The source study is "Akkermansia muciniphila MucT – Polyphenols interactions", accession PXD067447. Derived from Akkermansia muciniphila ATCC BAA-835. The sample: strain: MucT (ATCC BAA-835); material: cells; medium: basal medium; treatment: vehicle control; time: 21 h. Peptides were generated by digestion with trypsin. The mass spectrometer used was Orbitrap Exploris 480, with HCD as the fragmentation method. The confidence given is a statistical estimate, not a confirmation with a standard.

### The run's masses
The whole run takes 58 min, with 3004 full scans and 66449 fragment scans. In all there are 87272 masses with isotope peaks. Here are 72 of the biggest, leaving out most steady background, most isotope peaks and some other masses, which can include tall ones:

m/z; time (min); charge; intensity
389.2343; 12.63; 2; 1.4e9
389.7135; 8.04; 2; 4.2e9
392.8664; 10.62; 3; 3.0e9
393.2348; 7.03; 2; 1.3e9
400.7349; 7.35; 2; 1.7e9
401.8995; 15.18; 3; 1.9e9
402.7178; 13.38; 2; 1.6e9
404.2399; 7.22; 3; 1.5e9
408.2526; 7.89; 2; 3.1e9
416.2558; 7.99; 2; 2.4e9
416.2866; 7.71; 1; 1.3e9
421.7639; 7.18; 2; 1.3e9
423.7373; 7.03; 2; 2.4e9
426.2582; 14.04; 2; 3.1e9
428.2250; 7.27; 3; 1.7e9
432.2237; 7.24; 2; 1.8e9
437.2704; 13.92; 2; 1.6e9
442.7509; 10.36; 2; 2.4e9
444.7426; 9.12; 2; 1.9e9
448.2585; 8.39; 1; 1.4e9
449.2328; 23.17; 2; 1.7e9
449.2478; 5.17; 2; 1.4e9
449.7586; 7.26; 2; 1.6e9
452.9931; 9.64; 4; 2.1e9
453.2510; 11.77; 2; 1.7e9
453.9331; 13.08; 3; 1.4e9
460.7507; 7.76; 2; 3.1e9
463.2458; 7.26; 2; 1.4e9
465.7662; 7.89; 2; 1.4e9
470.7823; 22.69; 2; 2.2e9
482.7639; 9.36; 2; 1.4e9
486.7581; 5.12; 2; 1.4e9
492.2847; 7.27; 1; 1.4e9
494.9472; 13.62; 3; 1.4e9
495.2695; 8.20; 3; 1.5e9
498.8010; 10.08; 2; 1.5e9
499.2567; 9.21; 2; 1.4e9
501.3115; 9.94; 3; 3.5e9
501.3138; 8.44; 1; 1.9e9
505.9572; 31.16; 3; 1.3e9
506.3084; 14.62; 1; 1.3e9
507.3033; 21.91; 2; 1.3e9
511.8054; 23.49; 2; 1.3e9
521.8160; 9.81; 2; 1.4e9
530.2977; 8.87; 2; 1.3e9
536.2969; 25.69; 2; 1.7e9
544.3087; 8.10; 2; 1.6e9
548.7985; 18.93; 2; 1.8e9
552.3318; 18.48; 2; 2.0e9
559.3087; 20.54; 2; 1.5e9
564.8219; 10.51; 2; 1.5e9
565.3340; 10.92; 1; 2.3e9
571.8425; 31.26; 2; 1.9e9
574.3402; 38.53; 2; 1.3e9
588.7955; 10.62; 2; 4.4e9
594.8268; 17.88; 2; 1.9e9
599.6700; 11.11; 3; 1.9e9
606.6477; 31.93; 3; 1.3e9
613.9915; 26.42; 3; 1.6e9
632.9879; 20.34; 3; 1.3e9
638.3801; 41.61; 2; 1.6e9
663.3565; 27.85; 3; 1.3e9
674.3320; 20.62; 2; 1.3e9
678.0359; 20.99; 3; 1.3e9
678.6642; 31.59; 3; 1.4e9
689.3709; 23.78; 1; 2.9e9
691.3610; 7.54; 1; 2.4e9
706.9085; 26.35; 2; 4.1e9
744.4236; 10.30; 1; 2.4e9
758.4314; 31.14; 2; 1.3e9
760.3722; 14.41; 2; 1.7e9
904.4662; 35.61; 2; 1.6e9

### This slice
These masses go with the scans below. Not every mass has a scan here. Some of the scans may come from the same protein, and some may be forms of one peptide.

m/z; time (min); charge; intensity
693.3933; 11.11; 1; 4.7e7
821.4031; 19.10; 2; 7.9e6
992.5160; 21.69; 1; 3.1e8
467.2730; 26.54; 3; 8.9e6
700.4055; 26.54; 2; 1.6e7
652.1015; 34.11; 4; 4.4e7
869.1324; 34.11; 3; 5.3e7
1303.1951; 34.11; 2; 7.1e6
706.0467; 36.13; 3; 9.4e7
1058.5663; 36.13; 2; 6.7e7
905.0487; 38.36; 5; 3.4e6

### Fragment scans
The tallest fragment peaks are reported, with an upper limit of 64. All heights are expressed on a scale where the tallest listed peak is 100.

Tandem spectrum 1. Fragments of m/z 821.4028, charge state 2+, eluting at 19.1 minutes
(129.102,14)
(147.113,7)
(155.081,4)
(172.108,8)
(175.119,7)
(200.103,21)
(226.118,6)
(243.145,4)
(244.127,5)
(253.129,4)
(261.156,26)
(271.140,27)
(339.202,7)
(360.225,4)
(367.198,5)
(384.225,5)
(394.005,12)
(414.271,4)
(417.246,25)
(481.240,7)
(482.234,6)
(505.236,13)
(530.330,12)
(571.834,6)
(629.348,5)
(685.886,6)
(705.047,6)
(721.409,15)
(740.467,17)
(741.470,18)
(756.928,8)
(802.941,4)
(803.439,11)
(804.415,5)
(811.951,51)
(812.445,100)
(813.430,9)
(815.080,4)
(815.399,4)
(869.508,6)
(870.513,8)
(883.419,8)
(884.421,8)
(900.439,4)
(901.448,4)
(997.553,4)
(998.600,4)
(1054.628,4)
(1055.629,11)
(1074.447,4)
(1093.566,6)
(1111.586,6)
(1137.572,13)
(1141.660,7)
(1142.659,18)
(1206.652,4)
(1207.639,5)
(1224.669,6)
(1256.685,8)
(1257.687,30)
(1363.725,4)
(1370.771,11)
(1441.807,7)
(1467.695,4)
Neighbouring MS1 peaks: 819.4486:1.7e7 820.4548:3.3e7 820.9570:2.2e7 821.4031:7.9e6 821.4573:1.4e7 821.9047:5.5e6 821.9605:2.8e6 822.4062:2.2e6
Matched peaks:
175.119: y1 +R
505.236: y4 +NSE
1074.447: y9
1137.572: b10
1467.695: b13 +NSE
Peptide candidates: {"LAINRYYAGDNSER": "60%"}
From: Single-stranded DNA-binding protein (Amuc_1863, B2UN66), if the peptide is right
Further peaks fit a co-eluting peptide: QAAIDSGKEPIIGVNK, 2+, precursor 820.45. Ions: y1 147.113, b2 200.103, y2 261.156, b3 271.140, y3 360.225, b4 384.225, y4 417.246, y5 530.330, y7 740.467, y8 869.508, b9 900.439, y10 1054.628, y11 1141.660, y12 1256.685

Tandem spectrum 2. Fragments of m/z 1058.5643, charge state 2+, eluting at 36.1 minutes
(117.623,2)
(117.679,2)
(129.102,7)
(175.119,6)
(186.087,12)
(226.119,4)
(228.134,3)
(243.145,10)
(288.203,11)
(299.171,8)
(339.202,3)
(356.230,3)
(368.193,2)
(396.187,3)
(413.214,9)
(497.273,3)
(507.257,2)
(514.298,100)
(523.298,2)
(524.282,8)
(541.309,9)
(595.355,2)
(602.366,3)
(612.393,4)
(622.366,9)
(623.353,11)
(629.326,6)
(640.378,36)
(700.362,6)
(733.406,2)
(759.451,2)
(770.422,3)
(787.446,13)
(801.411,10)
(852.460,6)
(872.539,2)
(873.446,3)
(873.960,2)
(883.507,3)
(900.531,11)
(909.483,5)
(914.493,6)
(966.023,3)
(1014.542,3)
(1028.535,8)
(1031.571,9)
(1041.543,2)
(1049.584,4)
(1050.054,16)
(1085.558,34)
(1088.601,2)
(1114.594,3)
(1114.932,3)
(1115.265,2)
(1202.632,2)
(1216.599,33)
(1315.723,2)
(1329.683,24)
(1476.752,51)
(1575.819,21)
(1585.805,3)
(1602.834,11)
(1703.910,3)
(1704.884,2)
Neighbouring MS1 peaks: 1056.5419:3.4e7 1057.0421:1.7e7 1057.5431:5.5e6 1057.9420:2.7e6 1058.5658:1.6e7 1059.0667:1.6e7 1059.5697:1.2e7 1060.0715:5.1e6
Matched peaks:
175.119: y1 +R
288.203: y2 +L
514.298: y4 +PE
629.326: y5 +D
700.362: y6 +A
801.411: y7 +T
914.493: y8 +L
1028.535: y9 +N
1085.558: y10 +G
1216.599: y11 +M
1329.683: y12 +L
1476.752: y13 +F
1575.819: y14 +V
1703.910: y15 +K
852.460: y15++
909.483: y16++ +N
966.023: y17++ +L
186.087: b2 +AN
299.171: b3 +L
413.214: b4 +N
541.309: b5 +K
640.378: b6 +V
787.446: b7 +F
900.531: b8 +L
1031.571: b9 +M
1088.601: b10 +G
1202.632: b11 +N
1315.723: b12 +L
1602.834: b15 +TAD
497.273: y4-NH3
396.187: b4-NH3
523.298: b5-H2O
524.282: b5-NH3
622.366: b6-H2O
623.353: b6-NH3
770.422: b7-NH3
883.507: b8-NH3
1014.542: b9-NH3
1585.805: b15-NH3
759.451: a7
872.539: a8
1050.054: precursor-NH3++
228.134: internal NL
243.145: internal NK
356.230: internal LNK
Peptide candidates: {"ANLNKVFLMGNLTADPELR": "99%"}
From: Single-stranded DNA-binding protein (Amuc_1863, B2UN66)

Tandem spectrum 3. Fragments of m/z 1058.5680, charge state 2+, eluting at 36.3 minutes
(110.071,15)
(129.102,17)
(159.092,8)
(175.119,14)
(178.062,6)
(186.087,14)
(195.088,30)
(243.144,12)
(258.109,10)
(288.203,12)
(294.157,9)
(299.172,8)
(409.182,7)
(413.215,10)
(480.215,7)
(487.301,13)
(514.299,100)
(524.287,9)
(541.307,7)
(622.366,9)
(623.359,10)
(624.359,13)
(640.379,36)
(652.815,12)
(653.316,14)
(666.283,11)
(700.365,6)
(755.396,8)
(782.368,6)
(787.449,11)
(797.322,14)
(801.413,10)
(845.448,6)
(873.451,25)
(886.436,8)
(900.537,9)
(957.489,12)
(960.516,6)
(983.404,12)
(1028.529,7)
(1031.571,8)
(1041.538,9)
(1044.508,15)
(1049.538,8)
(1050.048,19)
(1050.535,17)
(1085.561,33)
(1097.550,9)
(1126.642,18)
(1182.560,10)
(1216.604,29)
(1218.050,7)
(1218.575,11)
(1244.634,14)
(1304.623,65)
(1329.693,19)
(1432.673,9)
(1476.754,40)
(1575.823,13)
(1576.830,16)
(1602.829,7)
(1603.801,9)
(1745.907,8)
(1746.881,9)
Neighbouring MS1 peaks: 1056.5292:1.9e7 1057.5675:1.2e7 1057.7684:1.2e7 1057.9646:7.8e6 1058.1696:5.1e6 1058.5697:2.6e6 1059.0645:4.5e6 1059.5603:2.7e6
The same precursor as scan 2 and at about the same time. Recurring here: scan 2's y6, y7, y9, y10, y11, y12, y13 and y14.
Matched peaks:
175.119: y1 +R
288.203: y2 +L
514.299: y4 +PE
700.365: y6 +AD
801.413: y7 +T
1028.529: y9 +NL
1085.561: y10 +G
1216.604: y11 +M
1329.693: y12 +L
1476.754: y13 +F
1575.823: y14 +V
186.087: b2 +AN
299.172: b3 +L
413.215: b4 +N
541.307: b5 +K
640.379: b6 +V
787.449: b7 +F
900.537: b8 +L
1031.571: b9 +M
1602.829: b15
524.287: b5-NH3
622.366: b6-H2O
1050.048: precursor-NH3++
243.144: internal NK
1576.830: y14 13C
Peptide candidates: {"ANLNKVFLMGNLTADPELR": "99%"}
From: Single-stranded DNA-binding protein (Amuc_1863, B2UN66)

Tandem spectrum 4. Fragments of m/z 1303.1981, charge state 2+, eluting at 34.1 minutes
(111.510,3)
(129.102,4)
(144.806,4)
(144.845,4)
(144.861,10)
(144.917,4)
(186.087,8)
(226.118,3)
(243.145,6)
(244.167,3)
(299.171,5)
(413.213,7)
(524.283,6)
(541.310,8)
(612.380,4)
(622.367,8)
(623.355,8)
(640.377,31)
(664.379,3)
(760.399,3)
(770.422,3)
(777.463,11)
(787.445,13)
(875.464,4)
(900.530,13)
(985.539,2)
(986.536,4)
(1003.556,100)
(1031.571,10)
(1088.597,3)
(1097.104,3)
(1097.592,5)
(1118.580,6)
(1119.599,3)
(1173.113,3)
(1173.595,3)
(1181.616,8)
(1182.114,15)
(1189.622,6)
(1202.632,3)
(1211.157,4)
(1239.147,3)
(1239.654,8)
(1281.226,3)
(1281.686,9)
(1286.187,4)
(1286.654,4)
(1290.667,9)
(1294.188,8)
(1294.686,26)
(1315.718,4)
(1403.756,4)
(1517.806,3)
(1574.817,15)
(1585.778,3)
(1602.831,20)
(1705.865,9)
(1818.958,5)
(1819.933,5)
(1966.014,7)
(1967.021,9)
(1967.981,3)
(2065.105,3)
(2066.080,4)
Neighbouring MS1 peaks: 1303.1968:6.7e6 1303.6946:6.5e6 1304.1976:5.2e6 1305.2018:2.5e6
Against scan 3, the neutral mass is about 489.26 Da heavier. The peaks in common include that scan's b3, b4, b5, b6, b7, b8, b9 and b15. Shifted by that mass: scan 3's y1 to 664.379 (y5 here), y2 to 777.463 (y6 here), y4 to 1003.556 (y8 here), y6 to 1189.622 (y10 here), y7 to 1290.667 (y11 here).
Matched peaks:
244.167: y2 +PK
664.379: y5 +RYT
777.463: y6 +L
1003.556: y8 +PE
1118.580: y9 +D
1189.622: y10 +A
1290.667: y11 +T
1403.756: y12 +L
1517.806: y13 +N
1574.817: y14 +G
1705.865: y15 +M
1818.958: y16 +L
1966.014: y17 +F
186.087: b2 +AN
299.171: b3 +L
413.213: b4 +N
541.310: b5 +K
640.377: b6 +V
787.445: b7 +F
900.530: b8 +L
1031.571: b9 +M
1088.597: b10 +G
1202.632: b11 +N
1315.718: b12 +L
1602.831: b15 +TAD
1181.616: b21++
129.102: y1-H2O
985.539: y8-H2O
986.536: y8-NH3
524.283: b5-NH3
622.367: b6-H2O
623.355: b6-NH3
770.422: b7-NH3
1173.113: b21-NH3++
612.380: a6
1294.188: precursor-H2O++
1294.686: precursor-NH3++
243.145: internal NK
760.399: internal PELRYT
1182.114: b21++ 13C
1967.021: y17 13C
Peptide candidates: {"ANLNKVFLMGNLTADPELRYTPK": "99%"}
From: Single-stranded DNA-binding protein (Amuc_1863, B2UN66)

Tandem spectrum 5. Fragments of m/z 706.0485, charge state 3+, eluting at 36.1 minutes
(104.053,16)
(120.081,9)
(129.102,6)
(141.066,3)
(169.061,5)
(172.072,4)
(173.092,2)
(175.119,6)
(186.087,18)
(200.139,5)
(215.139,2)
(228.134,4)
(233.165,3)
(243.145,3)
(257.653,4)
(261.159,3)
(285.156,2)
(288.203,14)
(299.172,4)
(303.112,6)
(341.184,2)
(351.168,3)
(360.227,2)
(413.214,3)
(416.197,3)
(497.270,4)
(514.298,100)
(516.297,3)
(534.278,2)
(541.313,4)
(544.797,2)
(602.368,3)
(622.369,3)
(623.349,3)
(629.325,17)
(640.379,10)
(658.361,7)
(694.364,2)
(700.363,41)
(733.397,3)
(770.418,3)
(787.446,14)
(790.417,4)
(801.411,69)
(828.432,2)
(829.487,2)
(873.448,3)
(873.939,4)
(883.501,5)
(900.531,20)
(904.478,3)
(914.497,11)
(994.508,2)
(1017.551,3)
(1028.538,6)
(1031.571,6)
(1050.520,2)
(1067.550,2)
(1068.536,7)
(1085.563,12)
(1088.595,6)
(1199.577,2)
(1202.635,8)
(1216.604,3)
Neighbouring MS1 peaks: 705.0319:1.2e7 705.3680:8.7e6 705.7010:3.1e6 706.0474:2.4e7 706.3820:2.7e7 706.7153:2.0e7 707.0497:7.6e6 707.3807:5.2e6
Same neutral mass as scan 3, in a different charge state and at about the same time. The peaks in common include that scan's y1, y2, y4, y6, y7, y9, y10 and y11.
Matched peaks:
175.119: y1 +R
288.203: y2 +L
514.298: y4 +PE
257.653: y4++
629.325: y5 +D
700.363: y6 +A
801.411: y7 +T
914.497: y8 +L
1028.538: y9 +N
1085.563: y10 +G
1216.604: y11 +M
186.087: b2 +AN
299.172: b3 +L
413.214: b4 +N
541.313: b5 +K
640.379: b6 +V
787.446: b7 +F
900.531: b8 +L
1031.571: b9 +M
1088.595: b10 +G
544.797: b10++
1202.635: b11 +N
658.361: b12++ +L
497.270: y4-NH3
1067.550: y10-H2O
1068.536: y10-NH3
534.278: y10-H2O++
1199.577: y11-NH3
169.061: b2-NH3
622.369: b6-H2O
623.349: b6-NH3
770.418: b7-NH3
883.501: b8-NH3
172.072: internal GN
173.092: internal TA
200.139: internal NL-CO
215.139: internal LT
228.134: internal NL
233.165: internal FL-CO
243.145: internal NK
261.159: internal FL
285.156: internal GNL
303.112: internal MGN
360.227: internal VFL
416.197: internal LMGN
104.053: immonium M
120.081: immonium F
Peptide candidates: {"ANLNKVFLMGNLTADPELR": "99%"}
From: Single-stranded DNA-binding protein (Amuc_1863, B2UN66)

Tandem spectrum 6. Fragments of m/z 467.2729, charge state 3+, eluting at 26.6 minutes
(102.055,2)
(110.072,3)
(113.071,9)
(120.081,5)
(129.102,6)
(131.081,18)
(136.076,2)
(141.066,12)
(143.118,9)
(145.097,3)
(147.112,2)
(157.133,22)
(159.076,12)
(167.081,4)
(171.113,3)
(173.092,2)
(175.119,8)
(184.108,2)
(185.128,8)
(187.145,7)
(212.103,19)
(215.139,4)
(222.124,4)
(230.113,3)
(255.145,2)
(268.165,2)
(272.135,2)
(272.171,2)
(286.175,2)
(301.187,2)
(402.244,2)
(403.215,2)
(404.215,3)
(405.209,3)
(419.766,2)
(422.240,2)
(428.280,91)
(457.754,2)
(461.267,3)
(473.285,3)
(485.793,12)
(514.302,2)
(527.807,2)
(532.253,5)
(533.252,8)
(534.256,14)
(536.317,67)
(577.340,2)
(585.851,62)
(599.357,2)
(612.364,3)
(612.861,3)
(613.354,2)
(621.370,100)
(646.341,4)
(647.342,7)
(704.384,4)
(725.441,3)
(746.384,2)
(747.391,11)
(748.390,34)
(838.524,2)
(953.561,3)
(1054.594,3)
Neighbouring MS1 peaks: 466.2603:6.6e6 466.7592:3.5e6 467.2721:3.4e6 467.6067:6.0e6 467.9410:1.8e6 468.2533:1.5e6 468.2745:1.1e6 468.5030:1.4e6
Matched peaks:
175.119: y1 +R
402.244: y3 +IN
473.285: y4 +A
428.280: y7++ +IRL
485.793: y8++ +D
536.317: y9++ +T
585.851: y10++ +V
621.370: y11++ +A
159.076: b2 +GT
230.113: b3 +A
613.354: b12++
272.135: y2-NH3
725.441: y6-NH3
838.524: y7-NH3
419.766: y7-NH3++
953.561: y8-NH3
1054.594: y9-NH3
527.807: y9-NH3++
577.340: y10-NH3++
612.364: y11-H2O++
612.861: y11-NH3++
141.066: b2-H2O
212.103: b3-H2O
131.081: a2
461.267: precursor-H2O+++
143.118: internal AV-CO
145.097: internal TA-CO
171.113: internal AV
173.092: internal TA
Peptide candidates: {"GTAVTDIRLAINR": "99%"}
From: Single-stranded DNA-binding protein (Amuc_1863, B2UN66)
Further peaks fit a co-eluting peptide: AITIEMPR, 2+, precursor 465.76. Ions: b2 185.128, y2 272.171, b3 286.175, y3 403.215, y4 532.253, y6 746.384

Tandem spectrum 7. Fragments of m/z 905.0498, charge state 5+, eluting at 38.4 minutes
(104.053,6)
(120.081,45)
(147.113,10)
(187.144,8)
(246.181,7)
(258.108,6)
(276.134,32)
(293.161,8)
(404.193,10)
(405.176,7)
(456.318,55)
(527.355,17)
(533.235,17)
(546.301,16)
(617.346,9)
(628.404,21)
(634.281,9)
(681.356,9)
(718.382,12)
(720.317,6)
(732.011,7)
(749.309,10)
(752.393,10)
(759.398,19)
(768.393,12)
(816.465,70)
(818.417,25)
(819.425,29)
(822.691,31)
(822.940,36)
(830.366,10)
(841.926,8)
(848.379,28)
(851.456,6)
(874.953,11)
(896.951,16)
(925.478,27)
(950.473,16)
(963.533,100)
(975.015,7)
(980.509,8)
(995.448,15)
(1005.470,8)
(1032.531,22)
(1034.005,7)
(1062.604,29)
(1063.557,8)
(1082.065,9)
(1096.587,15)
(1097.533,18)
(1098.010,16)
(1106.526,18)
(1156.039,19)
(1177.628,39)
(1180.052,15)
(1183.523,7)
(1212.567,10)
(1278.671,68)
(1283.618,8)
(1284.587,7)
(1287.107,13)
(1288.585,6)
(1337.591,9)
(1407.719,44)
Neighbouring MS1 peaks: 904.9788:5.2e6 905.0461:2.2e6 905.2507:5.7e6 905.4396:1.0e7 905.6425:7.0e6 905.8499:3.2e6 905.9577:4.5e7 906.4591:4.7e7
Matched peaks:
147.113: y1 +K
681.356: y6
752.393: y7 +A
851.456: y8 +V
980.509: y9 +E
818.417: y14++
874.953: y15++ +L
925.478: y16++ +T
975.015: y17++ +V
1032.531: y18++ +D
1082.065: y19++ +V
1005.470: b17++
1106.526: b19++ +TT
1180.052: b20++ +F
1287.107: b22++ +VD
1098.010: b19-NH3++
120.081: immonium F
Peptide candidates: {"LAINRYYAGDNSERQEETTFVDVTLWNRQAEVAGNYLSK": "90%"}
From: Single-stranded DNA-binding protein (Amuc_1863, B2UN66)
Further peaks fit a co-eluting peptide: GAFQETDVFGMTAPIVK, 2+, precursor 905.96. Ions: y2 246.181, b3 276.134, b4 404.193, y4 456.318, y5 527.355, b5 533.235, y6 628.404, b6 634.281, b7 749.309, y8 816.465, b8 848.379, y9 963.533, b9 995.448, y10 1062.604, y11 1177.628, y12 1278.671, y13 1407.719

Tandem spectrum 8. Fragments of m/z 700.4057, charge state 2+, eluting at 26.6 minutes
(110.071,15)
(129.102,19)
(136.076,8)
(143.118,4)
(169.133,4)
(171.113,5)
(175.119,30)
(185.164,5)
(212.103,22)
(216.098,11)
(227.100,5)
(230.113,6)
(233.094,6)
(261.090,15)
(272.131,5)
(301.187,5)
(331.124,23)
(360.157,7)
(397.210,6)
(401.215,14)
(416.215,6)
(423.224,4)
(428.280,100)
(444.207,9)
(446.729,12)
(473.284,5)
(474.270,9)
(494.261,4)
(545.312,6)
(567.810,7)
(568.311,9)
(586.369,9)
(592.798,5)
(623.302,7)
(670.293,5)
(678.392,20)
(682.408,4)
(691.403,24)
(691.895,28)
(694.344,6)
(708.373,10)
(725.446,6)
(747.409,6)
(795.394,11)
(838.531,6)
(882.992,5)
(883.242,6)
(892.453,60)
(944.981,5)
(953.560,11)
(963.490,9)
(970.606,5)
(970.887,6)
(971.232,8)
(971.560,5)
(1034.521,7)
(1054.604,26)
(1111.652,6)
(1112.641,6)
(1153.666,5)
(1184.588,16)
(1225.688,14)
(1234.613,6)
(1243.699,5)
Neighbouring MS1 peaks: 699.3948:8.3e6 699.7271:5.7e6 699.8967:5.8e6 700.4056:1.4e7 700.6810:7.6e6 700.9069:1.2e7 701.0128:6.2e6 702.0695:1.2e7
Same neutral mass as scan 6, at another charge and at about the same time. The peaks in common include that scan's b3, y1, y4 and y7++.
Matched peaks:
175.119: y1 +R
473.284: y4 +AIN
586.369: y5 +L
428.280: y7++ +IR
230.113: b3 +GTA
1111.652: b11
1225.688: b12 +N
725.446: y6-NH3
838.531: y7-NH3
953.560: y8-NH3
1054.604: y9-NH3
1153.666: y10-NH3
212.103: b3-H2O
691.403: precursor-H2O++
691.895: precursor-NH3++
143.118: internal AV-CO
171.113: internal AV
Peptide candidates: {"GTAVTDIRLAINR": "99%"}
From: Single-stranded DNA-binding protein (Amuc_1863, B2UN66)
Further peaks fit a co-eluting peptide: SQDIPEPVAEAAPSYAPTTR, 3+, precursor 700.68. Ions: b2 216.098, b3 331.124, b4 444.207, y4 474.270, y8 892.453, y9 963.490, y10 1034.521, y12 1234.613

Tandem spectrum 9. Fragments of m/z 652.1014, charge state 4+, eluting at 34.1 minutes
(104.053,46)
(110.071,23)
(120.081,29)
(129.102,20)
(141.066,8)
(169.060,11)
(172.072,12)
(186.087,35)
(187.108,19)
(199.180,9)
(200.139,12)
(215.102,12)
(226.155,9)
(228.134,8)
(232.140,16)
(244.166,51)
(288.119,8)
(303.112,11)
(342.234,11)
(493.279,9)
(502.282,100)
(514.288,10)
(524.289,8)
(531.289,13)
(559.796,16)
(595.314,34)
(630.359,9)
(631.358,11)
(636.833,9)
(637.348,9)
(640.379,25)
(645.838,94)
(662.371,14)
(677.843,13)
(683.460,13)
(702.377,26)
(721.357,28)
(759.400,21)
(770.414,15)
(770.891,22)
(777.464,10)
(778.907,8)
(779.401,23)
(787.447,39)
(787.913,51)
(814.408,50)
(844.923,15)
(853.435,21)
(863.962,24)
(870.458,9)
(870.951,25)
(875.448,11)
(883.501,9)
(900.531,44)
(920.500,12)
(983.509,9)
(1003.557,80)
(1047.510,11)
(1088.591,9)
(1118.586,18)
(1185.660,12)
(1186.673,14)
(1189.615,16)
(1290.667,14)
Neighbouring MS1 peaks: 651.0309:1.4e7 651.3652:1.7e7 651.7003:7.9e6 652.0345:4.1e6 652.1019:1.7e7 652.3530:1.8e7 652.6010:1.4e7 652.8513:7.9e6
Same neutral mass as scan 4, in a different charge state and at about the same time. Shared peaks include scan 4's b8, b10, y2, y6, y8, y9, y10 and y11.
Matched peaks:
244.166: y2 +PK
777.464: y6
1003.557: y8 +PE
502.282: y8++
1118.586: y9 +D
559.796: y9++
1189.615: y10 +A
595.314: y10++
1290.667: y11 +T
645.838: y11++
702.377: y12++ +L
759.400: y13++ +N
787.913: y14++ +G
853.435: y15++ +M
983.509: y17++ +FL
186.087: b2 +AN
640.379: b6
787.447: b7 +F
900.531: b8 +L
1088.591: b10 +MG
129.102: y1-H2O
226.155: y2-H2O
493.279: y8-H2O++
636.833: y11-H2O++
778.907: y14-H2O++
779.401: y14-NH3++
844.923: y15-NH3++
169.060: b2-NH3
770.414: b7-NH3
883.501: b8-NH3
172.072: internal GN
200.139: internal NL-CO
228.134: internal NL
288.119: internal TAD
303.112: internal MGN
104.053: immonium M
120.081: immonium F
Peptide candidates: {"ANLNKVFLMGNLTADPELRYTPK": "99%"}
From: Single-stranded DNA-binding protein (Amuc_1863, B2UN66)

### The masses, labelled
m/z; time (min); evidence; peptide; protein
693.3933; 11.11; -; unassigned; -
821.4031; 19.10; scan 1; LAINRYYAGDNSER (uncertain); Single-stranded DNA-binding protein (B2UN66), if the peptide is right
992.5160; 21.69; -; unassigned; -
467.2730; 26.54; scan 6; GTAVTDIRLAINR; Single-stranded DNA-binding protein (B2UN66)
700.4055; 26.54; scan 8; GTAVTDIRLAINR; Single-stranded DNA-binding protein (B2UN66)
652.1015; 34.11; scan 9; ANLNKVFLMGNLTADPELRYTPK; Single-stranded DNA-binding protein (B2UN66)
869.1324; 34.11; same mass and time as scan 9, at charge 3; ANLNKVFLMGNLTADPELRYTPK; Single-stranded DNA-binding protein (B2UN66)
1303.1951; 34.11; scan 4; ANLNKVFLMGNLTADPELRYTPK; Single-stranded DNA-binding protein (B2UN66)
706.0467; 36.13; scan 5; ANLNKVFLMGNLTADPELR; Single-stranded DNA-binding protein (B2UN66)
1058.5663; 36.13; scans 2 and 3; ANLNKVFLMGNLTADPELR; Single-stranded DNA-binding protein (B2UN66)
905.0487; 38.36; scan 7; LAINRYYAGDNSERQEETTFVDVTLWNRQAEVAGNYLSK; Single-stranded DNA-binding protein (B2UN66)

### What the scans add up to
- Scans 2, 3, 4, 5, 6, 7, 8 and 9: 4 peptides of Single-stranded DNA-binding protein (Amuc_1863, B2UN66). These scans cover residues 2-71 of its 166 residues. Scan 1 may belong here too.